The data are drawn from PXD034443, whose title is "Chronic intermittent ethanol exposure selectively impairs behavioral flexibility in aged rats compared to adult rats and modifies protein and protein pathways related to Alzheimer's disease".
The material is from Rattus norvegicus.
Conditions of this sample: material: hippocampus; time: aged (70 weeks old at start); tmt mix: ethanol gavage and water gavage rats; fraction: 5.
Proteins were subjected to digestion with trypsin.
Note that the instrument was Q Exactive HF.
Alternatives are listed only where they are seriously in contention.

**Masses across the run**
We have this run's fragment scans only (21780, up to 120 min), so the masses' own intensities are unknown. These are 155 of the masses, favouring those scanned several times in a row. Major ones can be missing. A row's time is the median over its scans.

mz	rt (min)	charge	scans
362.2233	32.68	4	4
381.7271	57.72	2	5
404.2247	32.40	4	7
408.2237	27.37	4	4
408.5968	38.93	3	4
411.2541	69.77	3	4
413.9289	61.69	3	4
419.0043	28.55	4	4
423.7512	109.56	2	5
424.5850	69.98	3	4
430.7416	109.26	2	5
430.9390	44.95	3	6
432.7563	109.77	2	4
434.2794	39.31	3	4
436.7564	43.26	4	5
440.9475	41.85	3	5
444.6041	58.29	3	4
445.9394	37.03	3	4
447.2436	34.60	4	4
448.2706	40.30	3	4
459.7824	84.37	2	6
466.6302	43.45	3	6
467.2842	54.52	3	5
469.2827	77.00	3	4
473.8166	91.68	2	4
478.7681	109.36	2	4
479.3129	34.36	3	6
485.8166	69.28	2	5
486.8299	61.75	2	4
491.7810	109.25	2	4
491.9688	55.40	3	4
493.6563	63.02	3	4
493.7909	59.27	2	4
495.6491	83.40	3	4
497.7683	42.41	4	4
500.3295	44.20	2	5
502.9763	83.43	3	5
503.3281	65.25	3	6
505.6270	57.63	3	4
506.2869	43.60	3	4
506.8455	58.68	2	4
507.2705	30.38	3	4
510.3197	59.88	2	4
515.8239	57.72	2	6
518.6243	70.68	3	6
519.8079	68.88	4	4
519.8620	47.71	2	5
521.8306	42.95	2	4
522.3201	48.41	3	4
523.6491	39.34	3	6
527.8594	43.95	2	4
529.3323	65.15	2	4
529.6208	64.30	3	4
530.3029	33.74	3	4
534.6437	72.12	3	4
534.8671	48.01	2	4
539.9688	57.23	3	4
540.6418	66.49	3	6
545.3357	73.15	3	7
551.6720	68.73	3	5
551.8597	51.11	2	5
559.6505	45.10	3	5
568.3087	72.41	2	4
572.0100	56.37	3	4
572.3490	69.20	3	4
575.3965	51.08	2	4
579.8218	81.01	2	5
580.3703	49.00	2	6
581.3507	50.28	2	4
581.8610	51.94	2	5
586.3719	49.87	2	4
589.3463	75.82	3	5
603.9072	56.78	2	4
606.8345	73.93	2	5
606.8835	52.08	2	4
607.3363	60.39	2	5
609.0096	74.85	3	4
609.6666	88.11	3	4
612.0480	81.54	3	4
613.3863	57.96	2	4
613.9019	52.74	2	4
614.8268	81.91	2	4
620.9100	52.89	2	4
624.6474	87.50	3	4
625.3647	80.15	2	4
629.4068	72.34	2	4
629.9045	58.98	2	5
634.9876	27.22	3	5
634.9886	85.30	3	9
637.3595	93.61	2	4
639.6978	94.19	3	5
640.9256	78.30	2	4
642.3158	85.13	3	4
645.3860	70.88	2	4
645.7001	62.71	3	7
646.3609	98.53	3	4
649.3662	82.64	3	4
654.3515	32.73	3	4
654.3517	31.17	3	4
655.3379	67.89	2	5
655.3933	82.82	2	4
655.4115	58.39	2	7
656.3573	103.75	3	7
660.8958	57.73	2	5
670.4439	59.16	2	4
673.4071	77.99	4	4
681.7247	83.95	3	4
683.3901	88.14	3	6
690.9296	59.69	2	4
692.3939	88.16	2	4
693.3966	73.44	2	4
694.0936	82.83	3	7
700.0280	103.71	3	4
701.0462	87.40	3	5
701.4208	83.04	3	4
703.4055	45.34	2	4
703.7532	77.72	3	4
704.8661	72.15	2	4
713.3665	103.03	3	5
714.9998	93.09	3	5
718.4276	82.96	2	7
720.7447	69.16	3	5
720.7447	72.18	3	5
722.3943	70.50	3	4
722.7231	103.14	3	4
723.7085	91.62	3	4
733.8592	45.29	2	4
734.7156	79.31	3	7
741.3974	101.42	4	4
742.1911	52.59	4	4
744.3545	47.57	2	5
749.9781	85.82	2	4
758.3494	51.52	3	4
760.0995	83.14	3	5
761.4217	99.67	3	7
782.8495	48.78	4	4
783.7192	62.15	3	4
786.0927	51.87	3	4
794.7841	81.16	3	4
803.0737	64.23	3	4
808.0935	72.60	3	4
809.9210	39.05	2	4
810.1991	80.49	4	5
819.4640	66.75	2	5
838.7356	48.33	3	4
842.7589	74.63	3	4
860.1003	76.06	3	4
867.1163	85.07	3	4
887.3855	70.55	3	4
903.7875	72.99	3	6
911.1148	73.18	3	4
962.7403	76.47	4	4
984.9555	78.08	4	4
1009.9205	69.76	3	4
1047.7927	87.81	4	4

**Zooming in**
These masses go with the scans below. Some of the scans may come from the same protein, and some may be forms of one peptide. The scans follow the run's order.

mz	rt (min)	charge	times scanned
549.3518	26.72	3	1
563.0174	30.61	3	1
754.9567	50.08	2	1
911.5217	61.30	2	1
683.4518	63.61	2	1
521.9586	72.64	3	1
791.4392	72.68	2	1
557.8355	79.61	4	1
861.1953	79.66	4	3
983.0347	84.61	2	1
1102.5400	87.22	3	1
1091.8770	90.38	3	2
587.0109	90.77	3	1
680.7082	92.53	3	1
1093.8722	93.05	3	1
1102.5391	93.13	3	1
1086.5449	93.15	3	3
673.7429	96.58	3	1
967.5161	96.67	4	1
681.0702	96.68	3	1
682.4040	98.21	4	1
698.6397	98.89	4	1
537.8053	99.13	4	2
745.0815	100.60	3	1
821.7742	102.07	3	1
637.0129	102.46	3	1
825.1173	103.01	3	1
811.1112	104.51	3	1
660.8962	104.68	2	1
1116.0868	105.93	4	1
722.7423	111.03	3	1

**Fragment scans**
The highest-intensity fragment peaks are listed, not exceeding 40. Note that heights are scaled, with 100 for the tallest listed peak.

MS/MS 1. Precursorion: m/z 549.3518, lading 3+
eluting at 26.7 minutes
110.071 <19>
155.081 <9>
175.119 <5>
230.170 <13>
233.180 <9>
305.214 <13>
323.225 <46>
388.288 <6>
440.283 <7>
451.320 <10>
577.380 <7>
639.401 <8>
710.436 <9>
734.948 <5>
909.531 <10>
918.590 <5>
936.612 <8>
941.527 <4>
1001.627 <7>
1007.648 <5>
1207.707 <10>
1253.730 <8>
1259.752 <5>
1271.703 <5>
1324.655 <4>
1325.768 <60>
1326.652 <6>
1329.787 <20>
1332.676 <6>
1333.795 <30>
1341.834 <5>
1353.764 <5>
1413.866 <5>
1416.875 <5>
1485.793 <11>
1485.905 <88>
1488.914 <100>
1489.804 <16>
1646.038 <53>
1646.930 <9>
Plausible peptides:
* [TMTpro]-K[TMTpro]AQASTK[TMTpro] (0.90)
Peaks accounted for:
m/z 305.214: cleaved tag
m/z 451.320: y1
m/z 639.401: y3
m/z 710.436: y4
m/z 909.531: y6
m/z 936.612: b3
m/z 1007.648: b4
m/z 1646.038: precursor

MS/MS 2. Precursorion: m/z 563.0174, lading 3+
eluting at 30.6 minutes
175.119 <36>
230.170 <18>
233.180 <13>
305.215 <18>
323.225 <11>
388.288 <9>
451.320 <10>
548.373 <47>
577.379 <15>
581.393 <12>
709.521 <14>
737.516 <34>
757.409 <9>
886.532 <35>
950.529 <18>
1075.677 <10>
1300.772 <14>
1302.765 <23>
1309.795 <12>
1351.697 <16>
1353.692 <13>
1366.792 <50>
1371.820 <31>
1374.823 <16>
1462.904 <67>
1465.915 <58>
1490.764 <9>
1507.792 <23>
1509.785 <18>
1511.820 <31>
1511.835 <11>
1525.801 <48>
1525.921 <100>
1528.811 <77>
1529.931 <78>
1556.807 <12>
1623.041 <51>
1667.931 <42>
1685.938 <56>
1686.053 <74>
Plausible peptides:
* [TMTpro]-K[TMTpro]PSM[Oxidation]APK[TMTpro] (0.90)
Peaks accounted for:
m/z 305.215: cleaved tag
m/z 451.320: y1
m/z 548.373: y2
m/z 709.521: a1
m/z 737.516: b1
m/z 886.532: y6-CH4SO
m/z 950.529: y6
m/z 1075.677: b5-CH4SO

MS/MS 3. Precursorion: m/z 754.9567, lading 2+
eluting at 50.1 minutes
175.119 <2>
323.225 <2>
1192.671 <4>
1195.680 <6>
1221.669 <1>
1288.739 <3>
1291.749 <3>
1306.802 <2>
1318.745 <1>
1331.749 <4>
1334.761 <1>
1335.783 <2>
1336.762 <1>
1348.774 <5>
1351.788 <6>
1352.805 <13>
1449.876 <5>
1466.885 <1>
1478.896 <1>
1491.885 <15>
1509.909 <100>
Plausible peptides:
* [TMTpro]-FSEVLK[TMTpro]R with a sodium ion in place of a proton (+21.982 Da) (unlocalised) (0.40)
* something else (0.60)
Peaks accounted for:
m/z 175.119: y1

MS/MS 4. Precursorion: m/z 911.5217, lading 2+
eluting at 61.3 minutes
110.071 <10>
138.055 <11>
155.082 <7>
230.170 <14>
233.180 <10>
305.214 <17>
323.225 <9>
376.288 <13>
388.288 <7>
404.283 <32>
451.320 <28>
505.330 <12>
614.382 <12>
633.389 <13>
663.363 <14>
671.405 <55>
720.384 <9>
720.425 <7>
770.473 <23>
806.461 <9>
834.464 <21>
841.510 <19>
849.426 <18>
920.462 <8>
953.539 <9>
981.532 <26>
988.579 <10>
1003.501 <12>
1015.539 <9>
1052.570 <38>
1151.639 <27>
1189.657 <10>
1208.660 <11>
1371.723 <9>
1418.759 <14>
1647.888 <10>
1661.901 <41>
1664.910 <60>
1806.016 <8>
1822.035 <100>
Plausible peptides:
* [TMTpro]-VTQSNFAVGYK[TMTpro] (0.99)
Peaks accounted for:
m/z 305.214: cleaved tag
m/z 376.288: a1
m/z 404.283: b1
m/z 451.320: y1
m/z 505.330: b2
m/z 614.382: y2
m/z 633.389: b3
m/z 671.405: y3
m/z 720.425: b4
m/z 770.473: y4
m/z 834.464: b5
m/z 841.510: y5
m/z 953.539: a6
m/z 981.532: b6
m/z 988.579: y6
m/z 1052.570: b7
m/z 1151.639: b8
m/z 1189.657: y8
m/z 1208.660: b9
m/z 1371.723: b10
m/z 1418.759: y10
m/z 1822.035: precursor

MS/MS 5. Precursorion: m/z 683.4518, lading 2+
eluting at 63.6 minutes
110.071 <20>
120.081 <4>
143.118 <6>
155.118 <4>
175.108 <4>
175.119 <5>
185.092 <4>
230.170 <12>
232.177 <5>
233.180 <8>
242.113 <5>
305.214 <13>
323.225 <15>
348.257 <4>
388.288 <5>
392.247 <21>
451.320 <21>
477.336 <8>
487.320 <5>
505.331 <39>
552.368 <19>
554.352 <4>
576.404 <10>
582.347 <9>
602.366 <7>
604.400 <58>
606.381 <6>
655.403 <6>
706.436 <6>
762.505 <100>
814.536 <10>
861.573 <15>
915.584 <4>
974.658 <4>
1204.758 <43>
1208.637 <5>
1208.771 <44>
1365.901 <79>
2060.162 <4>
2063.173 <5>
Plausible peptides:
* [TMTpro]-SIVPITK[TMTpro] (0.99)
Peaks accounted for:
m/z 305.214: cleaved tag
m/z 392.247: b1
m/z 451.320: y1
m/z 477.336: a2
m/z 487.320: b2-H2O
m/z 505.331: b2
m/z 552.368: y2
m/z 576.404: a3
m/z 604.400: b3
m/z 762.505: y4
m/z 814.536: b5
m/z 861.573: y5
m/z 915.584: b6
m/z 974.658: y6
m/z 1365.901: precursor

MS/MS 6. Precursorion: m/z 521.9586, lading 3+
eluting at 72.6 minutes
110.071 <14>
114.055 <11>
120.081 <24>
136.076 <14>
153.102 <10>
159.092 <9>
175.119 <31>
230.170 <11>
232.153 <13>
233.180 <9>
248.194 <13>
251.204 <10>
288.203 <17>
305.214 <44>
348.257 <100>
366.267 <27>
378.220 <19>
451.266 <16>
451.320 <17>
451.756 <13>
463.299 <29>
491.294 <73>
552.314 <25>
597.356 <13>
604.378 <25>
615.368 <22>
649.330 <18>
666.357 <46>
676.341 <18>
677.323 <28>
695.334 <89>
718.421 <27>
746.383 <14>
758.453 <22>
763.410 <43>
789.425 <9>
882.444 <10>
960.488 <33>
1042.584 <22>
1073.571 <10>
Plausible peptides:
* [TMTpro]-WLNT[Dehydrated]PNTYLR (0.90)
Peaks accounted for:
m/z 136.076: imm. Y
m/z 159.092: imm. W
m/z 175.119: y1
m/z 288.203: y2
m/z 305.214: cleaved tag
m/z 451.266: y3
m/z 463.299: a1
m/z 491.294: b1
m/z 552.314: y4
m/z 604.378: b2
m/z 649.330: y5-NH3
m/z 666.357: y5
m/z 718.421: b3
m/z 746.383: y6-NH3
m/z 763.410: y6
m/z 960.488: y8
m/z 1073.571: y9

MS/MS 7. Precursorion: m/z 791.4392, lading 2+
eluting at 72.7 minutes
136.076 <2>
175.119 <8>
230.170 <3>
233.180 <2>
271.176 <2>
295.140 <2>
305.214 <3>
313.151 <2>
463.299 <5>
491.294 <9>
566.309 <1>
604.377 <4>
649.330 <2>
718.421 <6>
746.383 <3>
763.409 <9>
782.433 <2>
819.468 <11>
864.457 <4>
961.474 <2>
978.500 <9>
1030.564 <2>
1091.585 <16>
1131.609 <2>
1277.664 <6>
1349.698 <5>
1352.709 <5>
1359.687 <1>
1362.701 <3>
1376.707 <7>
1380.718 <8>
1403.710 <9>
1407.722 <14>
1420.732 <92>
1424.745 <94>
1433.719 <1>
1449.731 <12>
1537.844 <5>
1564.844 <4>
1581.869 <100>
Compared with scan 6, this peptide measures about 18.01 Da heavier. Shared peaks include scan 6's b1, b2, b3, y1 and y6. Shifted by that mass: scan 6's y8 to 978.500, y9 to 1091.585.
Plausible peptides:
* [TMTpro]-WLNTPNTYLR (0.99)
Peaks accounted for:
m/z 136.076: imm. Y
m/z 175.119: y1
m/z 271.176: y2-NH3
m/z 295.140: internal NTP-H2O
m/z 305.214: cleaved tag
m/z 313.151: internal NTP
m/z 463.299: a1
m/z 491.294: b1
m/z 604.377: b2
m/z 649.330: y5-NH3
m/z 718.421: b3
m/z 746.383: y6-NH3
m/z 763.409: y6
m/z 782.433: precursor-H2O^2
m/z 819.468: b4
m/z 864.457: y7
m/z 961.474: y8-NH3
m/z 978.500: y8
m/z 1030.564: b6
m/z 1091.585: y9
m/z 1131.609: b7
m/z 1581.869: precursor

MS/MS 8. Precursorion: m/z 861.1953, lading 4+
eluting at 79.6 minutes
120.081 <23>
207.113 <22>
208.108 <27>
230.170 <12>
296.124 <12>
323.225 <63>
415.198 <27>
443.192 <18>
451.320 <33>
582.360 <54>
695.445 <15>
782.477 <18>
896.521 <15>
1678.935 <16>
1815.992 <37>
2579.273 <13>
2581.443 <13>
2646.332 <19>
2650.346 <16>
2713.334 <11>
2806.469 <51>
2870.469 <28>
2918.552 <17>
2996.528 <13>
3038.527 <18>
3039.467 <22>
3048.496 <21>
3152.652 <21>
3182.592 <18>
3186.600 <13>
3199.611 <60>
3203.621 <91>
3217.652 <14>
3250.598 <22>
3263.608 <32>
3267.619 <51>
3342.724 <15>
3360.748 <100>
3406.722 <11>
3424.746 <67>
Plausible peptides: unidentified

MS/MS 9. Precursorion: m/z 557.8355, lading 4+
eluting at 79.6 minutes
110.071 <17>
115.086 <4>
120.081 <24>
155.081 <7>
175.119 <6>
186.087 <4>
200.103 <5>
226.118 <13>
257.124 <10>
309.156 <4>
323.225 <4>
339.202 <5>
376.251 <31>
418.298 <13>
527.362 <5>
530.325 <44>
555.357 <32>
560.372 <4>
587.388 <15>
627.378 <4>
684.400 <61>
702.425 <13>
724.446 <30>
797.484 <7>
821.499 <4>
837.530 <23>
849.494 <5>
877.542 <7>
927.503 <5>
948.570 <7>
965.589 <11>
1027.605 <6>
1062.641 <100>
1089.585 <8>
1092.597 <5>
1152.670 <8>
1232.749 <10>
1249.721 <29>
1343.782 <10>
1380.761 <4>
Plausible peptides:
* [TMTpro]-APGPGLAQGLPQLHSLVLR (0.99)
Peaks accounted for:
m/z 110.071: imm. H
m/z 155.081: internal PG
m/z 175.119: y1
m/z 186.087: internal QG
m/z 200.103: internal AQ
m/z 226.118: internal PQ
m/z 257.124: internal AQG
m/z 309.156: internal PGPG
m/z 339.202: internal LPQ
m/z 376.251: b1
m/z 530.325: b3
m/z 587.388: y5
m/z 627.378: b4
m/z 684.400: b5
m/z 724.446: y6
m/z 797.484: b6
m/z 837.530: y7
m/z 948.570: y8-NH3
m/z 965.589: y8
m/z 1027.605: b18^2
m/z 1062.641: y9
m/z 1232.749: y11
m/z 1343.782: y12-NH3

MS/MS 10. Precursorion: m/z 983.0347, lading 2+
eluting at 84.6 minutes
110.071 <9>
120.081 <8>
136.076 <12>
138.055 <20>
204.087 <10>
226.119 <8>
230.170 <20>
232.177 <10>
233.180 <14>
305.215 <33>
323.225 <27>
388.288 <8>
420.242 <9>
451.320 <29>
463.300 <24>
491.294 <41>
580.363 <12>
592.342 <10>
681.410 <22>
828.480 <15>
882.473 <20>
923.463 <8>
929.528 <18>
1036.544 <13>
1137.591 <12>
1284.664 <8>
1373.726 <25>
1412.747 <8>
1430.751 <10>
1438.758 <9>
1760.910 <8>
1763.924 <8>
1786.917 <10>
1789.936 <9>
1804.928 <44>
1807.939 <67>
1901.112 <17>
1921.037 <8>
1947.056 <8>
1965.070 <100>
Plausible peptides:
* [TMTpro]-WTE[Dehydrated]YGLTFTEK[TMTpro] (0.85)
* something else (0.15)
Peaks accounted for:
m/z 120.081: imm. F
m/z 136.076: imm. Y
m/z 305.215: cleaved tag
m/z 451.320: y1
m/z 463.300: a1
m/z 491.294: b1
m/z 580.363: y2
m/z 592.342: b2
m/z 681.410: y3
m/z 828.480: y4
m/z 923.463: b5
m/z 929.528: y5
m/z 1036.544: b6
m/z 1137.591: b7
m/z 1284.664: b8
m/z 1373.726: y9
m/z 1965.070: precursor

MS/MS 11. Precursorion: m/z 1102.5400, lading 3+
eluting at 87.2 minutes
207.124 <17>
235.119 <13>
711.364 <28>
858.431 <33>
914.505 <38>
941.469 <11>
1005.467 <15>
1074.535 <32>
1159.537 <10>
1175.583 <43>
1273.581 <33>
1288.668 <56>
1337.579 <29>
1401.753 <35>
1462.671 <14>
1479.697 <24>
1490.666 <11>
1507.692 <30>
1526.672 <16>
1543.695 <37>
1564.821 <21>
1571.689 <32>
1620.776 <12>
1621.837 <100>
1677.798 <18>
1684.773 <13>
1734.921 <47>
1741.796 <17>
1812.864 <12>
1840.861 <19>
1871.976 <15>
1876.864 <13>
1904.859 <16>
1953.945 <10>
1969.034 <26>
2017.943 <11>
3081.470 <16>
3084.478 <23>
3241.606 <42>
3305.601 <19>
Plausible peptides:
* [TMTpro]-NYEFM[Oxidation]W[Dioxidation]NPHLGYILTC[Carbamidomethyl]PSNLGTGLR (0.90)
Peaks accounted for:
m/z 207.124: internal PH-CO
m/z 235.119: internal PH
m/z 711.364: b3
m/z 858.431: b4
m/z 914.505: y9
m/z 941.469: b5-CH4SO
m/z 1005.467: b5
m/z 1074.535: y10
m/z 1159.537: b6-CH4SO
m/z 1175.583: y11
m/z 1273.581: b7-CH4SO
m/z 1288.668: y12
m/z 1337.579: b7
m/z 1401.753: y13
m/z 1507.692: b9-CH4SO
m/z 1543.695: a9
m/z 1564.821: y14
m/z 1571.689: b9
m/z 1620.776: b10-CH4SO
m/z 1621.837: y15
m/z 1677.798: b11-CH4SO
m/z 1684.773: b10
m/z 1734.921: y16
m/z 1741.796: b11
m/z 1840.861: b12-CH4SO
m/z 1871.976: y17
m/z 1876.864: a12
m/z 1904.859: b12
m/z 1953.945: b13-CH4SO
m/z 1969.034: y18
m/z 2017.943: b13
m/z 3305.601: precursor

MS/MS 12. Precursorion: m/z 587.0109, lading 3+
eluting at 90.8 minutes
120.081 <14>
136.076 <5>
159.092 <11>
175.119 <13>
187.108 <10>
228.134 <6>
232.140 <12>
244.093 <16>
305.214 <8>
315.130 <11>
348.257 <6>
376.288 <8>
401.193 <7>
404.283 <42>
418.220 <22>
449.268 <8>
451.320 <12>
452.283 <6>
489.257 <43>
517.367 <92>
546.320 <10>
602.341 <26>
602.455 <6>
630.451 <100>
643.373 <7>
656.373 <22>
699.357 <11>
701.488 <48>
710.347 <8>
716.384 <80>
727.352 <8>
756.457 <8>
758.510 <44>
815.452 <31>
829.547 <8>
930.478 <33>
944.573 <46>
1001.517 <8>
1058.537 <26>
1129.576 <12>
Plausible peptides:
* [TMTpro]-VLLAGADVNLAWGR (0.99)
Peaks accounted for:
m/z 159.092: imm. W
m/z 175.119: y1
m/z 228.134: internal NL
m/z 232.140: y2
m/z 244.093: internal GAD
m/z 305.214: cleaved tag
m/z 315.130: internal AGAD
m/z 376.288: a1
m/z 401.193: y3-NH3
m/z 404.283: b1
m/z 418.220: y3
m/z 489.257: y4
m/z 517.367: b2
m/z 602.341: y5
m/z 602.455: a3
m/z 630.451: b3
m/z 699.357: y6-NH3
m/z 701.488: b4
m/z 716.384: y6
m/z 758.510: b5
m/z 815.452: y7
m/z 829.547: b6
m/z 930.478: y8
m/z 944.573: b7
m/z 1001.517: y9
m/z 1058.537: y10
m/z 1129.576: y11

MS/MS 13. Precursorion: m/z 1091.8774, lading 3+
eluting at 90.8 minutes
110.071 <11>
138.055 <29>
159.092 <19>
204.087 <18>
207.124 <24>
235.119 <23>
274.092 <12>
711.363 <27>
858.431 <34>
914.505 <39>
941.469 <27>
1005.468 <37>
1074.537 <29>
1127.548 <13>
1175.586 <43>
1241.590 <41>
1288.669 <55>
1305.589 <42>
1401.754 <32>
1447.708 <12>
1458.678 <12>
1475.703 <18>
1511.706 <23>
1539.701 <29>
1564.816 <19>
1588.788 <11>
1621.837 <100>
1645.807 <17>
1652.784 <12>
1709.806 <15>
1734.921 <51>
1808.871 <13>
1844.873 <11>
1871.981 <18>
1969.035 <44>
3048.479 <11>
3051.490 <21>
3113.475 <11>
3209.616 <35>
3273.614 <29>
Compared with scan 11, the neutral mass is about 31.99 Da lighter. The peaks in common include that scan's y11, y12, y13, y14, y15, y16, y17 and y18. Shifted by that mass: scan 11's b7 to 1305.589, b9 to 1539.701, b10 to 1652.784, b11 to 1709.806.
Plausible peptides:
* [TMTpro]-NYEFM[Oxidation]WNPHLGYILTC[Carbamidomethyl]PSNLGTGLR (0.99)
Peaks accounted for:
m/z 110.071: imm. H
m/z 159.092: imm. W
m/z 207.124: internal PH-CO
m/z 235.119: internal PH
m/z 711.363: b3
m/z 858.431: b4
m/z 914.505: y9
m/z 941.469: b5-CH4SO
m/z 1005.468: b5
m/z 1074.537: y10
m/z 1127.548: b6-CH4SO
m/z 1175.586: y11
m/z 1241.590: b7-CH4SO
m/z 1288.669: y12
m/z 1305.589: b7
m/z 1401.754: y13
m/z 1475.703: b9-CH4SO
m/z 1511.706: a9
m/z 1539.701: b9
m/z 1564.816: y14
m/z 1588.788: b10-CH4SO
m/z 1621.837: y15
m/z 1645.807: b11-CH4SO
m/z 1652.784: b10
m/z 1709.806: b11
m/z 1734.921: y16
m/z 1808.871: b12-CH4SO
m/z 1871.981: y17
m/z 1969.035: y18
m/z 3273.614: precursor

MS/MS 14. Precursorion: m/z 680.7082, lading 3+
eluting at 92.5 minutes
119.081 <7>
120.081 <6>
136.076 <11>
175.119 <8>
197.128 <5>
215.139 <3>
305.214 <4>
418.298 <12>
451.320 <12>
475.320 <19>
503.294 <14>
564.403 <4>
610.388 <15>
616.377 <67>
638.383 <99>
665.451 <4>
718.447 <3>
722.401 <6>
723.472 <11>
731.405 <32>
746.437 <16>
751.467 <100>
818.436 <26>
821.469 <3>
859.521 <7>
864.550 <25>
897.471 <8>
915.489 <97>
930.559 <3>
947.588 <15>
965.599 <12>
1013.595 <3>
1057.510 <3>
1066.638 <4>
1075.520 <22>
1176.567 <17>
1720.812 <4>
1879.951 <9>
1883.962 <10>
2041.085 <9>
Plausible peptides:
* [TMTpro]-LGYILTC[Carbamidomethyl]PSN[Deamidated]LGTGLR (0.99)
Peaks accounted for:
m/z 136.076: imm. Y
m/z 175.119: y1
m/z 197.128: internal LT-H2O
m/z 215.139: internal LT
m/z 305.214: cleaved tag
m/z 418.298: b1
m/z 475.320: b2
m/z 503.294: y5
m/z 610.388: a3
m/z 616.377: y6
m/z 638.383: b3
m/z 723.472: a4
m/z 731.405: y7
m/z 751.467: b4
m/z 818.436: y8
m/z 864.550: b5
m/z 897.471: y9-H2O
m/z 915.489: y9
m/z 947.588: b6-H2O
m/z 965.599: b6
m/z 1057.510: y10-H2O
m/z 1075.520: y10
m/z 1176.567: y11

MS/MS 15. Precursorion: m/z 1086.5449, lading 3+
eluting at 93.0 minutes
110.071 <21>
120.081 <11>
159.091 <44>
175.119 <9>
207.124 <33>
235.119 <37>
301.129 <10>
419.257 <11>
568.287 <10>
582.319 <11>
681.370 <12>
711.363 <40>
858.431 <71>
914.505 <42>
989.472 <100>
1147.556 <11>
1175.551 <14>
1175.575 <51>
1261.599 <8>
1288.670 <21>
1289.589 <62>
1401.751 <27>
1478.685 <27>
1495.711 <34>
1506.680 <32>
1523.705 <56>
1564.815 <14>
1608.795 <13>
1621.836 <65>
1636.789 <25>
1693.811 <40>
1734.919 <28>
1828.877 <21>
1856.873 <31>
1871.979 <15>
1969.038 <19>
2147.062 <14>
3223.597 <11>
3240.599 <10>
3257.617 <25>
Compared with scan 13, the neutral mass is about 16.00 Da lighter. Recurring here: that scan's y11, y12, y13, y14, y15, y16, y17 and y18. Shifted by that mass: scan 13's b5 to 989.472, b7 to 1289.589, b9 to 1523.705, b10 to 1636.789, b11 to 1693.811.
Plausible peptides:
* [TMTpro]-NYEFMWNPHLGYILTC[Carbamidomethyl]PSNLGTGLR (0.99)
Peaks accounted for:
m/z 110.071: imm. H
m/z 120.081: imm. F
m/z 159.091: imm. W
m/z 175.119: y1
m/z 207.124: internal PH-CO
m/z 235.119: internal PH
m/z 301.129: internal WN
m/z 419.257: b1
m/z 568.287: internal PHLGY
m/z 582.319: b2
m/z 681.370: internal PHLGYI
m/z 711.363: b3
m/z 858.431: b4
m/z 914.505: y9
m/z 989.472: b5
m/z 1147.556: a6
m/z 1175.551: b6
m/z 1175.575: y11
m/z 1261.599: a7
m/z 1288.670: y12
m/z 1289.589: b7
m/z 1401.751: y13
m/z 1495.711: a9
m/z 1506.680: b9-NH3
m/z 1523.705: b9
m/z 1564.815: y14
m/z 1608.795: a10
m/z 1621.836: y15
m/z 1636.789: b10
m/z 1693.811: b11
m/z 1734.919: y16
m/z 1828.877: a12
m/z 1856.873: b12
m/z 1871.979: y17
m/z 1969.038: y18
m/z 3257.617: precursor

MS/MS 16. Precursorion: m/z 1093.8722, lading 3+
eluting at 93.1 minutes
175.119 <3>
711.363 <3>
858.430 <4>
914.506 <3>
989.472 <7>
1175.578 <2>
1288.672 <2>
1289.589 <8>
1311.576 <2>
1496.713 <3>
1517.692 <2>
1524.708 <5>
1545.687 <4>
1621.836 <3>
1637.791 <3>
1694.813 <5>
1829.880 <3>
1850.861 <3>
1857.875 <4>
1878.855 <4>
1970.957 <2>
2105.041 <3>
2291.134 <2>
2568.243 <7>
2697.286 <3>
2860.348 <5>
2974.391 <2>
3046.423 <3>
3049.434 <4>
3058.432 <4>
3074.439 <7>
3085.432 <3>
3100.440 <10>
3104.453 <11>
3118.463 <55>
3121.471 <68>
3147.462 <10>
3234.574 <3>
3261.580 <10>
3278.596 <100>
Plausible peptides: no confident match

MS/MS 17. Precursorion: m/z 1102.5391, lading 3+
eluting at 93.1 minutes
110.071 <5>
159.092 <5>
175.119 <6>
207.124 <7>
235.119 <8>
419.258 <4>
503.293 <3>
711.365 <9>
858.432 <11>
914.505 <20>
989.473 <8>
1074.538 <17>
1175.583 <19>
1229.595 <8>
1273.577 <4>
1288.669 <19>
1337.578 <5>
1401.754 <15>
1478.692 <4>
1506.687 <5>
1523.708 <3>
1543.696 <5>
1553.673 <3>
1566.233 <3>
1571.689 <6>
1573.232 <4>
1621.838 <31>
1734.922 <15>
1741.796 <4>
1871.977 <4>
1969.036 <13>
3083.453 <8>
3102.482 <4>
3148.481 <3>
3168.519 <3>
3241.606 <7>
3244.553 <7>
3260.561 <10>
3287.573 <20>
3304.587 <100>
Same precursor as scan 11, but 6 min later. The peaks in common include scan 11's y10, y11, y12, y13, y15, y16, y17 and y18.
Plausible peptides:
* [TMTpro]-NYEFM[Oxidation]W[Dioxidation]NPHLGYILTC[Carbamidomethyl]PSNLGTGLR (0.85)
* something else (0.15)
Peaks accounted for:
m/z 110.071: imm. H
m/z 159.092: imm. W
m/z 175.119: y1
m/z 207.124: internal PH-CO
m/z 235.119: internal PH
m/z 419.258: b1
m/z 503.293: y5
m/z 711.365: b3
m/z 858.432: b4
m/z 914.505: y9
m/z 1074.538: y10
m/z 1175.583: y11
m/z 1273.577: b7-CH4SO
m/z 1288.669: y12
m/z 1337.578: b7
m/z 1401.754: y13
m/z 1543.696: a9
m/z 1553.673: b9-H2O
m/z 1571.689: b9
m/z 1621.838: y15
m/z 1734.922: y16
m/z 1741.796: b11
m/z 1871.977: y17
m/z 1969.036: y18

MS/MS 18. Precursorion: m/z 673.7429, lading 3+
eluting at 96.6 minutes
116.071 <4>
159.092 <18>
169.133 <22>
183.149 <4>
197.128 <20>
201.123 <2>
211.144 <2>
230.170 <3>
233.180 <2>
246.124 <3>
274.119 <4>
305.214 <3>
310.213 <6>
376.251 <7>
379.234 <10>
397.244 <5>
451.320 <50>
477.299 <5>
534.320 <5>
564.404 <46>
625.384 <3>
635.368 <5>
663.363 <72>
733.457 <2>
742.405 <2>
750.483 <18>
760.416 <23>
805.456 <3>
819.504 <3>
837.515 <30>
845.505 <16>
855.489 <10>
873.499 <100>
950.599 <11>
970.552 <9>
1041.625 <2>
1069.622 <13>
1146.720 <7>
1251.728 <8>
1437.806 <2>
Plausible peptides:
* [TMTpro]-ATGEPLPVISWLK[TMTpro] (0.99)
Peaks accounted for:
m/z 159.092: imm. W
m/z 169.133: internal PV-CO
m/z 183.149: internal PL-CO
m/z 197.128: internal PV
m/z 201.123: internal IS
m/z 211.144: internal PL
m/z 246.124: internal SW-CO
m/z 274.119: internal SW
m/z 305.214: cleaved tag
m/z 310.213: internal LPV
m/z 376.251: b1
m/z 397.244: internal PVIS
m/z 451.320: y1
m/z 477.299: b2
m/z 534.320: b3
m/z 564.404: y2
m/z 635.368: a4
m/z 663.363: b4
m/z 733.457: y3-NH3
m/z 742.405: b5-H2O
m/z 750.483: y3
m/z 760.416: b5
m/z 819.504: y4-H2O
m/z 837.515: y4
m/z 845.505: a6
m/z 855.489: b6-H2O
m/z 873.499: b6
m/z 950.599: y5
m/z 970.552: b7
m/z 1041.625: a8
m/z 1069.622: b8
m/z 1146.720: y7
m/z 1251.728: b10-H2O
m/z 1437.806: b11-H2O

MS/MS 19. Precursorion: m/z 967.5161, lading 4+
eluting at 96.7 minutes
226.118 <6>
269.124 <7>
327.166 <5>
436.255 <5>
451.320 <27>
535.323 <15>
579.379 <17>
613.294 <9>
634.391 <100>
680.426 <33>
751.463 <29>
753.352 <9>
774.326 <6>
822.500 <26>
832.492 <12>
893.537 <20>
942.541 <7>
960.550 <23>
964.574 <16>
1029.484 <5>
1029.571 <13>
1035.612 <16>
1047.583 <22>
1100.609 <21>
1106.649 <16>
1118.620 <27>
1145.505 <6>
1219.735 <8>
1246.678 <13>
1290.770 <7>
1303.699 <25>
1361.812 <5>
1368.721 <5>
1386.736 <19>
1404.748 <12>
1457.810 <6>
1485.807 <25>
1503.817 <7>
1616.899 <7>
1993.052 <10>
Plausible peptides:
* [TMTpro]-MVVPTQSAQGTVIGSNPQMSGMAALAAAAAATQK[TMTpro] (0.99)
Peaks accounted for:
m/z 226.118: internal PQ
m/z 327.166: internal PTQ
m/z 436.255: b1
m/z 451.320: y1
m/z 535.323: b2
m/z 579.379: y2
m/z 613.294: internal PTQSAQ
m/z 634.391: b3
m/z 680.426: y3
m/z 751.463: y4
m/z 822.500: y5
m/z 832.492: b5
m/z 893.537: y6
m/z 942.541: b6-H2O
m/z 960.550: b6
m/z 964.574: y7
m/z 1029.571: b7-H2O
m/z 1035.612: y8
m/z 1047.583: b7
m/z 1100.609: b8-H2O
m/z 1106.649: y9
m/z 1118.620: b8
m/z 1219.735: y10
m/z 1246.678: b9
m/z 1290.770: y11
m/z 1303.699: b10
m/z 1361.812: y12
m/z 1386.736: b11-H2O
m/z 1404.748: b11
m/z 1485.807: b12-H2O
m/z 1503.817: b12
m/z 1616.899: b13
m/z 1993.052: y18

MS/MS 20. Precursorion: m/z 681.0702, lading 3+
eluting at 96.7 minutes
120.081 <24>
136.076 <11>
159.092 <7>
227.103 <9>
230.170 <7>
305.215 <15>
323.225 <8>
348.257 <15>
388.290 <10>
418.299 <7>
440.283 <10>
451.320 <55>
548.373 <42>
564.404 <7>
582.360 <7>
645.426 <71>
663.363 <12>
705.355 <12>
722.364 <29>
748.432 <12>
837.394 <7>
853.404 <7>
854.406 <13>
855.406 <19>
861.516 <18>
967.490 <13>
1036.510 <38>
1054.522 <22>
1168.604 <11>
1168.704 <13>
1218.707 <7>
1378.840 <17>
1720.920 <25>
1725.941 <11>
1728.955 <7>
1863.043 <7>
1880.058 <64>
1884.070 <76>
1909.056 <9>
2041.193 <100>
Plausible peptides: unidentified

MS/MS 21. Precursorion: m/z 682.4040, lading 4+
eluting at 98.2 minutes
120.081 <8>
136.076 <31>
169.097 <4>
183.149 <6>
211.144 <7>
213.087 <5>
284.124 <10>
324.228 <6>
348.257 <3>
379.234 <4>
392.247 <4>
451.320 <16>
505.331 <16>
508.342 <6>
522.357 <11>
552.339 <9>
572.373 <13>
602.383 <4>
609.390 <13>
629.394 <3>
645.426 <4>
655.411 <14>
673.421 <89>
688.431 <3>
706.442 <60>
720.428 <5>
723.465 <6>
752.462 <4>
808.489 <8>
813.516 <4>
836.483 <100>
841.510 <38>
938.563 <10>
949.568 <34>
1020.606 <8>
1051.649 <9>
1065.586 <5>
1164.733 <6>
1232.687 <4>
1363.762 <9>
Plausible peptides:
* [TMTpro]-GPLTPAPLLLDLGVSSGQPSAK[TMTpro] (0.99)
Peaks accounted for:
m/z 169.097: internal PA
m/z 183.149: internal PL-CO
m/z 211.144: internal PL
m/z 324.228: internal PLL
m/z 379.234: internal PAPL
m/z 451.320: y1
m/z 505.331: y2-NH3
m/z 522.357: y2
m/z 552.339: internal PLLLD
m/z 572.373: b3
m/z 609.390: y3
m/z 645.426: a4
m/z 655.411: b4-H2O
m/z 673.421: b4
m/z 688.431: y4-H2O
m/z 706.442: y4
m/z 752.462: b5-H2O
m/z 813.516: a6
m/z 841.510: b6
m/z 938.563: b7
m/z 1051.649: b8
m/z 1065.586: y8
m/z 1164.733: b9

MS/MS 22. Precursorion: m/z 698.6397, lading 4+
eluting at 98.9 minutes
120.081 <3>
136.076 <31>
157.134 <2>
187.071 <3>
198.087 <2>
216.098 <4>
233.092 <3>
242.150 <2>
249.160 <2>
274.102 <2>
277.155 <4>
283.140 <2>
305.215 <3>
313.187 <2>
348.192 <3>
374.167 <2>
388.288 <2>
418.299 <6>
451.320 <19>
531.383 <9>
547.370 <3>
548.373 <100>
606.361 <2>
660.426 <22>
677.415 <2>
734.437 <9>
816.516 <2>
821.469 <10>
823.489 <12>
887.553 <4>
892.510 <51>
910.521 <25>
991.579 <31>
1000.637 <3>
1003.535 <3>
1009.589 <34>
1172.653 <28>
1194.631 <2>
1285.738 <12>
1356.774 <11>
Plausible peptides:
* [TMTpro]-IIEYSVYLAIQSSQASGEPK[TMTpro] (0.99)
Peaks accounted for:
m/z 136.076: imm. Y
m/z 187.071: internal GE
m/z 198.087: internal QS-H2O
m/z 216.098: internal QS
m/z 242.150: internal IQ
m/z 249.160: internal YL-CO
m/z 274.102: internal SGE
m/z 277.155: internal YL
m/z 305.215: cleaved tag
m/z 313.187: internal AIQ
m/z 348.192: internal YLA
m/z 374.167: internal SSQA
m/z 418.299: b1
m/z 451.320: y1
m/z 531.383: b2
m/z 548.373: y2
m/z 660.426: b3
m/z 677.415: y3
m/z 734.437: y4
m/z 821.469: y5
m/z 823.489: b4
m/z 892.510: y6
m/z 910.521: b5
m/z 991.579: b6-H2O
m/z 1003.535: y7-NH3
m/z 1009.589: b6
m/z 1172.653: b7
m/z 1194.631: y9
m/z 1285.738: b8
m/z 1356.774: b9

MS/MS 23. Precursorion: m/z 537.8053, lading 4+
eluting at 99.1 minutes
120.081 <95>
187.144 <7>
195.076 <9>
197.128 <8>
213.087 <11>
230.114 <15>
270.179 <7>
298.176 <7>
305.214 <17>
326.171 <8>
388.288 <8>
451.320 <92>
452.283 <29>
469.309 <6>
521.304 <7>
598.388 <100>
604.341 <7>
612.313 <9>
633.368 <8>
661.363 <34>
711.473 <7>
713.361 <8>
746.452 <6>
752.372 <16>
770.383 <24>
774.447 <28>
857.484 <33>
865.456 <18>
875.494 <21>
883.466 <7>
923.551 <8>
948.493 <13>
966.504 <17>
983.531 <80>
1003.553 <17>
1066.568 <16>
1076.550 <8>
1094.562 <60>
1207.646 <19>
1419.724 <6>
Plausible peptides:
* [TMTpro]-FC[Carbamidomethyl]TGLT[Dehydrated]QIETLFK[TMTpro] (0.90)
Peaks accounted for:
m/z 120.081: imm. F
m/z 197.128: internal LT[Dehydrated]
m/z 305.214: cleaved tag
m/z 451.320: y1
m/z 452.283: b1
m/z 598.388: y2
m/z 612.313: b2
m/z 711.473: y3
m/z 713.361: b3
m/z 752.372: b4-H2O
m/z 770.383: b4
m/z 865.456: b5-H2O
m/z 883.466: b5
m/z 923.551: y5-H2O
m/z 948.493: b6-H2O
m/z 966.504: b6
m/z 1066.568: a7
m/z 1076.550: b7-H2O
m/z 1094.562: b7
m/z 1207.646: b8
m/z 1419.724: b10-H2O

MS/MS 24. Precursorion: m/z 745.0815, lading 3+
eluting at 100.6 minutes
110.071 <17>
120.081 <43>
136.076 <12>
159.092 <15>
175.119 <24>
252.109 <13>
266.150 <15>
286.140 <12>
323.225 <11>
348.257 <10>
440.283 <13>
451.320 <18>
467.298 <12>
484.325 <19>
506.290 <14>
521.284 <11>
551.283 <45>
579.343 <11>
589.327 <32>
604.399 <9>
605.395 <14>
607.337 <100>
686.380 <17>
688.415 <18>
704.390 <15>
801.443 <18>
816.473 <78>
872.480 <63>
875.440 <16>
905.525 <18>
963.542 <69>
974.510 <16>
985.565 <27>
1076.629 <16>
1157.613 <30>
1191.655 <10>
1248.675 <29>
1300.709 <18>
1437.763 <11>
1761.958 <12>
Plausible peptides:
* [TMTpro]-GGSTPPALGDLFAGGFPVLR (0.99)
Peaks accounted for:
m/z 120.081: imm. F
m/z 175.119: y1
m/z 266.150: internal PPA
m/z 286.140: internal STP
m/z 467.298: y4-NH3
m/z 484.325: y4
m/z 506.290: b3
m/z 551.283: internal PPALGD
m/z 579.343: a4
m/z 589.327: b4-H2O
m/z 607.337: b4
m/z 686.380: b5-H2O
m/z 688.415: y6
m/z 704.390: b5
m/z 801.443: b6
m/z 816.473: y8
m/z 872.480: b7
m/z 963.542: y9
m/z 985.565: b8
m/z 1076.629: y10
m/z 1157.613: b10
m/z 1191.655: y11
m/z 1248.675: y12

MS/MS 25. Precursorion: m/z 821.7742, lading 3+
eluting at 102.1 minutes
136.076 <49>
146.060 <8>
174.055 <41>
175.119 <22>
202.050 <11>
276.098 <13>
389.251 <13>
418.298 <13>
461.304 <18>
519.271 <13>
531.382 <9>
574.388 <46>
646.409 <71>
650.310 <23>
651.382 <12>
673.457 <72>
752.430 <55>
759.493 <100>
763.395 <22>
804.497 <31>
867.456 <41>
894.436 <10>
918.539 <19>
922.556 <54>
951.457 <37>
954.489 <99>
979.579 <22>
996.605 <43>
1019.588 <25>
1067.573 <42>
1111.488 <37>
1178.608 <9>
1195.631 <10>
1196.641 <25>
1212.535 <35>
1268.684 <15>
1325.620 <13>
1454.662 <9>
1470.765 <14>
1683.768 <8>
Plausible peptides:
* [TMTpro]-LLDLYGW[Dioxidation]AQLSDTYVTLR (0.90)
Peaks accounted for:
m/z 136.076: imm. Y
m/z 175.119: y1
m/z 276.098: internal GW[Dioxidation]
m/z 389.251: y3
m/z 418.298: b1
m/z 531.382: b2
m/z 646.409: b3
m/z 651.382: y5
m/z 752.430: y6
m/z 759.493: b4
m/z 867.456: y7
m/z 922.556: b5
m/z 954.489: y8
m/z 979.579: b6
m/z 1067.573: y9
m/z 1178.608: y10-NH3
m/z 1195.631: y10
m/z 1268.684: b8

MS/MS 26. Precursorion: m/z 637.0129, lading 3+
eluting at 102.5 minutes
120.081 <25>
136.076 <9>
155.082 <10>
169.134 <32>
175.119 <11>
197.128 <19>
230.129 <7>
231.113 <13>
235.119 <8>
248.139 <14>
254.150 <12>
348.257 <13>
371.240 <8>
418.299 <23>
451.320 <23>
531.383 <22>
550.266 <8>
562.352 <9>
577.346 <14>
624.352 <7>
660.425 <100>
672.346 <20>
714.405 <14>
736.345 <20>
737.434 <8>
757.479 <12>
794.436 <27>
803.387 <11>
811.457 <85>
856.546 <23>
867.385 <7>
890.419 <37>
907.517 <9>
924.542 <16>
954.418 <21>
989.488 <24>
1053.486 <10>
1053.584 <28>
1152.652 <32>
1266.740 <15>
Plausible peptides:
* [TMTpro]-LLEPVVSMWDM[Oxidation]LR (0.99)
Peaks accounted for:
m/z 175.119: y1
m/z 371.240: y3-CH4SO
m/z 418.299: b1
m/z 531.383: b2
m/z 550.266: y4
m/z 660.425: b3
m/z 672.346: y5-CH4SO
m/z 736.345: y5
m/z 757.479: b4
m/z 803.387: y6-CH4SO
m/z 856.546: b5
m/z 867.385: y6
m/z 890.419: y7-CH4SO
m/z 954.418: y7
m/z 989.488: y8-CH4SO
m/z 1053.486: y8

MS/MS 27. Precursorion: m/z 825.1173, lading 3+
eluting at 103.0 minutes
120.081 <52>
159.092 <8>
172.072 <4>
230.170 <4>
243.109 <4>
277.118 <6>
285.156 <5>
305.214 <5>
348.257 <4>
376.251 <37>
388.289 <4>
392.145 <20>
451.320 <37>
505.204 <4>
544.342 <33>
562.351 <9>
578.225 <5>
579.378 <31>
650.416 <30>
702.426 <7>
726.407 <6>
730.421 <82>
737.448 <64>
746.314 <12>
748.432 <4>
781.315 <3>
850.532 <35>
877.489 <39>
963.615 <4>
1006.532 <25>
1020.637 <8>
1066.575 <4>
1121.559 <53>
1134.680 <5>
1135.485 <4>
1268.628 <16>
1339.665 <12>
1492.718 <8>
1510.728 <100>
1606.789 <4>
Plausible peptides:
* [TMTpro]-APAWFEDFANGLLSAQK[TMTpro] (0.99)
Peaks accounted for:
m/z 120.081: imm. F
m/z 159.092: imm. W
m/z 172.072: internal NG
m/z 243.109: internal ANG
m/z 277.118: internal FE
m/z 285.156: internal NGL
m/z 305.214: cleaved tag
m/z 348.257: a1
m/z 376.251: b1
m/z 392.145: internal FED
m/z 451.320: y1
m/z 544.342: b3
m/z 562.351: y2-NH3
m/z 578.225: internal WFED
m/z 579.378: y2
m/z 650.416: y3
m/z 702.426: a4
m/z 730.421: b4
m/z 737.448: y4
m/z 746.314: internal PAWFED
m/z 850.532: y5
m/z 877.489: b5
m/z 963.615: y6
m/z 1006.532: b6
m/z 1020.637: y7
m/z 1121.559: b7
m/z 1134.680: y8
m/z 1268.628: b8
m/z 1339.665: b9
m/z 1492.718: b11-H2O
m/z 1510.728: b11
m/z 1606.789: b12-NH3

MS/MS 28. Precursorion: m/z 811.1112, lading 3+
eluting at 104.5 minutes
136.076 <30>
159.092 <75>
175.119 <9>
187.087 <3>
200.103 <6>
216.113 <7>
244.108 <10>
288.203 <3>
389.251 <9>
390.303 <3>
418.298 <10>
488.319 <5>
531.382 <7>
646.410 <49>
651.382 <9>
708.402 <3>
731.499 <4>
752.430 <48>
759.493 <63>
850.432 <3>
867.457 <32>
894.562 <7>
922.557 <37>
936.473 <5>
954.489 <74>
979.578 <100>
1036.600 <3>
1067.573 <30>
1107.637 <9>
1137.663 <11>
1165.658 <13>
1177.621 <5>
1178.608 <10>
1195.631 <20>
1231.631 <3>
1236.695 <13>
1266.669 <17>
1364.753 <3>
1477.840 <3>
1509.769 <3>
Against scan 25, the neutral mass is about 31.99 Da lighter. Recurring here: scan 25's y1, y3, y5, y6, y7, y8, y9 and y10. Shifted by that mass: scan 25's b8 to 1236.695.
Plausible peptides:
* [TMTpro]-LLDLYGWAQLSDTYVTLR (0.99)
Peaks accounted for:
m/z 136.076: imm. Y
m/z 159.092: imm. W
m/z 175.119: y1
m/z 200.103: internal AQ
m/z 216.113: internal GW-CO
m/z 244.108: internal GW
m/z 288.203: y2
m/z 389.251: y3
m/z 390.303: a1
m/z 418.298: b1
m/z 488.319: y4
m/z 531.382: b2
m/z 646.410: b3
m/z 651.382: y5
m/z 731.499: a4
m/z 752.430: y6
m/z 759.493: b4
m/z 850.432: y7-NH3
m/z 867.457: y7
m/z 894.562: a5
m/z 922.557: b5
m/z 936.473: y8-H2O
m/z 954.489: y8
m/z 979.578: b6
m/z 1067.573: y9
m/z 1137.663: a7
m/z 1165.658: b7
m/z 1177.621: y10-H2O
m/z 1178.608: y10-NH3
m/z 1195.631: y10
m/z 1236.695: b8
m/z 1266.669: y11
m/z 1364.753: b9
m/z 1477.840: b10
m/z 1509.769: y13

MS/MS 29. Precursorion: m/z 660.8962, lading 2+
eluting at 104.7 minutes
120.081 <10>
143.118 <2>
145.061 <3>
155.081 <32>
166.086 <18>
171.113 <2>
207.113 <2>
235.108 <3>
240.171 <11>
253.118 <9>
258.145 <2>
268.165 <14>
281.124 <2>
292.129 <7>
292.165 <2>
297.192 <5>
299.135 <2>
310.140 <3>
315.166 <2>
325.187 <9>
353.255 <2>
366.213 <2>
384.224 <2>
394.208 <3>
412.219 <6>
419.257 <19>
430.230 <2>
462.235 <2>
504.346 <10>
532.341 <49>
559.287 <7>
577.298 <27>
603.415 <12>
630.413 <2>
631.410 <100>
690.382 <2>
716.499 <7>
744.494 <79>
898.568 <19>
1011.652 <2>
Plausible peptides:
* [TMTpro]-NLVLPGIGSF (0.99)
Peaks accounted for:
m/z 120.081: imm. F
m/z 143.118: internal GI-CO
m/z 145.061: internal GS
m/z 155.081: internal PG
m/z 166.086: y1
m/z 171.113: internal GI
m/z 235.108: y2-H2O
m/z 253.118: y2
m/z 258.145: internal IGS
m/z 268.165: internal LPG
m/z 292.129: y3-H2O
m/z 310.140: y3
m/z 315.166: internal GIGS
m/z 325.187: internal PGIG
m/z 412.219: internal PGIGS
m/z 419.257: b1
m/z 462.235: y5-H2O
m/z 504.346: a2
m/z 532.341: b2
m/z 559.287: y6-H2O
m/z 577.298: y6
m/z 603.415: a3
m/z 631.410: b3
m/z 690.382: y7
m/z 716.499: a4
m/z 744.494: b4
m/z 898.568: b6
m/z 1011.652: b7

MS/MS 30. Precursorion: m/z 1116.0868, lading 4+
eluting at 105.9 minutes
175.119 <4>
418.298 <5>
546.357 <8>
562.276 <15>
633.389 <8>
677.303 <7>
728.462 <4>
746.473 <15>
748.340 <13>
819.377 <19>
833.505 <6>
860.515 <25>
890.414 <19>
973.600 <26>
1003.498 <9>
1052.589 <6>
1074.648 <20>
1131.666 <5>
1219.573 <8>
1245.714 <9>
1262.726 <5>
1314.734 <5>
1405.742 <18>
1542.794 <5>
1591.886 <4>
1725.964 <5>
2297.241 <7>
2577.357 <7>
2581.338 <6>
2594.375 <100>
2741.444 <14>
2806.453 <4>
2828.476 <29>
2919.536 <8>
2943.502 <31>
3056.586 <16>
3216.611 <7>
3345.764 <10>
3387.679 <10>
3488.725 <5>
Plausible peptides:
* [TMTpro]-LQSLNLTGNC[Carbamidomethyl]LDSFPAELFRPGALPLLSELAAADNC[Carbamidomethyl]LR (0.99)
Peaks accounted for:
m/z 175.119: y1
m/z 418.298: b1
m/z 546.357: b2
m/z 562.276: y4
m/z 633.389: b3
m/z 677.303: y5
m/z 728.462: b4-H2O
m/z 746.473: b4
m/z 748.340: y6
m/z 819.377: y7
m/z 860.515: b5
m/z 890.414: y8
m/z 973.600: b6
m/z 1003.498: y9
m/z 1074.648: b7
m/z 1131.666: b8
m/z 1219.573: y11
m/z 1245.714: b9
m/z 1405.742: b10
m/z 1542.794: y14
m/z 2297.241: y21
m/z 2577.357: y24-NH3
m/z 2581.338: b20
m/z 2594.375: y24
m/z 2741.444: y25
m/z 2806.453: b23
m/z 2828.476: y26
m/z 2919.536: b24
m/z 2943.502: y27
m/z 3056.586: y28
m/z 3216.611: y29
m/z 3387.679: y31
m/z 3488.725: y32

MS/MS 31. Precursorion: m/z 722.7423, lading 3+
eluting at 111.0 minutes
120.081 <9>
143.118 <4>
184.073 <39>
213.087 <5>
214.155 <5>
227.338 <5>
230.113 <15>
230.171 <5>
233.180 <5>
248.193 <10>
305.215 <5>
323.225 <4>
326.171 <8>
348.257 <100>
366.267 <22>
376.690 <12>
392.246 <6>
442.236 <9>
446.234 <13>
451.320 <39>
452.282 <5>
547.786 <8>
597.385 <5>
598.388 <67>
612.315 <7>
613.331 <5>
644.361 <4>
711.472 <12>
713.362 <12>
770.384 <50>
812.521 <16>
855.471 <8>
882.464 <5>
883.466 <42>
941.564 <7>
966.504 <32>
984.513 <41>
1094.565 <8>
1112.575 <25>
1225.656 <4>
Against scan 23, this peptide measures about 18.01 Da heavier. Shared peaks include scan 23's b1, b2, b3, b4, b5, y1, y2 and y3. Shifted by that mass: scan 23's b6 to 984.513, b7 to 1112.575, b8 to 1225.656.
Plausible peptides:
* [TMTpro]-FC[Carbamidomethyl]TGLTQIETLFK[TMTpro] (0.99)
Peaks accounted for:
m/z 120.081: imm. F
m/z 230.113: internal TQ
m/z 305.215: cleaved tag
m/z 451.320: y1
m/z 452.282: b1
m/z 598.388: y2
m/z 612.315: b2
m/z 711.472: y3
m/z 713.362: b3
m/z 770.384: b4
m/z 812.521: y4
m/z 855.471: a5
m/z 883.466: b5
m/z 941.564: y5
m/z 966.504: b6-H2O
m/z 984.513: b6
m/z 1094.565: b7-H2O
m/z 1112.575: b7
m/z 1225.656: b8

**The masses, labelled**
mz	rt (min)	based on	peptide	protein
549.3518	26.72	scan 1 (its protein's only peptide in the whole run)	[TMTpro]-K[TMTpro]AQASTK[TMTpro]	Apc (rests on one peptide)
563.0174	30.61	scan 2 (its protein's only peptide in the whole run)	[TMTpro]-K[TMTpro]PSM[Oxidation]APK[TMTpro]	Ndufaf4 (rests on one peptide)
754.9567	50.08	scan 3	[TMTpro]-FSEVLK[TMTpro]R, carrying a sodium ion in place of a proton (+21.982 Da) at an undetermined site (only a guess)	Ckb, if the peptide is right
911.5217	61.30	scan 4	[TMTpro]-VTQSNFAVGYK[TMTpro]	Vdac1
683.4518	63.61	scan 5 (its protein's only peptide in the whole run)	[TMTpro]-SIVPITK[TMTpro]	Krit1 (rests on one peptide)
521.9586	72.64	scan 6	[TMTpro]-WLNT[Dehydrated]PNTYLR	Add2
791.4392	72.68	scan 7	[TMTpro]-WLNTPNTYLR	Add2
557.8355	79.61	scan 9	[TMTpro]-APGPGLAQGLPQLHSLVLR	Lrrc47
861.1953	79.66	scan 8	unassigned	-
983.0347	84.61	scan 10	[TMTpro]-WTE[Dehydrated]YGLTFTEK[TMTpro]	Vdac1
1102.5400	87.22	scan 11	[TMTpro]-NYEFM[Oxidation]W[Dioxidation]NPHLGYILTC[Carbamidomethyl]PSNLGTGLR	Ckb
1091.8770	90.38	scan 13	[TMTpro]-NYEFM[Oxidation]WNPHLGYILTC[Carbamidomethyl]PSNLGTGLR	Ckb
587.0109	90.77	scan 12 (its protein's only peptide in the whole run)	[TMTpro]-VLLAGADVNLAWGR	Abcf3 (rests on one peptide)
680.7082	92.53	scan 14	[TMTpro]-LGYILTC[Carbamidomethyl]PSN[Deamidated]LGTGLR	Ckb (or a close relative)
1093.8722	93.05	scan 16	unassigned	-
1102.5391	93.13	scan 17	[TMTpro]-NYEFM[Oxidation]W[Dioxidation]NPHLGYILTC[Carbamidomethyl]PSNLGTGLR	Ckb
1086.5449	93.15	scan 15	[TMTpro]-NYEFMWNPHLGYILTC[Carbamidomethyl]PSNLGTGLR	Ckb
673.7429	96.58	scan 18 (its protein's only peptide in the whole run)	[TMTpro]-ATGEPLPVISWLK[TMTpro]	Robo2 (rests on one peptide)
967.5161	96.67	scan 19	[TMTpro]-MVVPTQSAQGTVIGSNPQMSGMAALAAAAAATQK[TMTpro]	Hcfc1
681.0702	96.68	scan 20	unassigned	-
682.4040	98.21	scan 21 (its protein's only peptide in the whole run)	[TMTpro]-GPLTPAPLLLDLGVSSGQPSAK[TMTpro]	Map3k11 (rests on one peptide)
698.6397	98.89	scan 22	[TMTpro]-IIEYSVYLAIQSSQASGEPK[TMTpro]	Hcfc1
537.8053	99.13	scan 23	[TMTpro]-FC[Carbamidomethyl]TGLT[Dehydrated]QIETLFK[TMTpro]	Ckb
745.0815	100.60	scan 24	[TMTpro]-GGSTPPALGDLFAGGFPVLR	Wipf3
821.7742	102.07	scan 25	[TMTpro]-LLDLYGW[Dioxidation]AQLSDTYVTLR	Add2
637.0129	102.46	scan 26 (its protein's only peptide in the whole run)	[TMTpro]-LLEPVVSMWDM[Oxidation]LR	Vps4b (rests on one peptide)
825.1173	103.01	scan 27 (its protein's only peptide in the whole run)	[TMTpro]-APAWFEDFANGLLSAQK[TMTpro]	Tmem94 (rests on one peptide)
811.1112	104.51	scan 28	[TMTpro]-LLDLYGWAQLSDTYVTLR	Add2
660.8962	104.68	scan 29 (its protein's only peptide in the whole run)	[TMTpro]-NLVLPGIGSF	Nae1 (rests on one peptide)
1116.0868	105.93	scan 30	[TMTpro]-LQSLNLTGNC[Carbamidomethyl]LDSFPAELFRPGALPLLSELAAADNC[Carbamidomethyl]LR	Lrrc47
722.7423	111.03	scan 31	[TMTpro]-FC[Carbamidomethyl]TGLTQIETLFK[TMTpro]	Ckb

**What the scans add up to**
- Scans 4 and 10: 2 peptides of Non-selective voltage-gated ion channel VDAC1 (Vdac1, Q9Z2L0). These scans cover residues 64-74 and 164-174 of its 283 residues.
- Scans 6, 7, 25 and 28: 2 peptides of Beta-adducin (Add2, Q05764). These scans cover residues 143-160 and 433-442 of its 725 residues.
- Scans 9 and 30: 2 peptides of Leucine rich repeat containing 47 (Lrrc47, F1LT49). These scans cover residues 87-105 and 177-214 of its 601 residues.
- Scans 11, 13, 14, 15, 17, 23 and 31: 3 peptides of Creatine kinase B-type (Ckb, P07335). These scans cover residues 253-265 and 268-292 of its 381 residues. 1 of the peptides could also come from a close relative. Scan 3 may belong here too.
- Scans 19 and 22: 2 peptides of Host cell factor 1 (Hcfc1, D3ZN95). These scans cover residues 525-558 and 1931-1950 of its 2034 residues.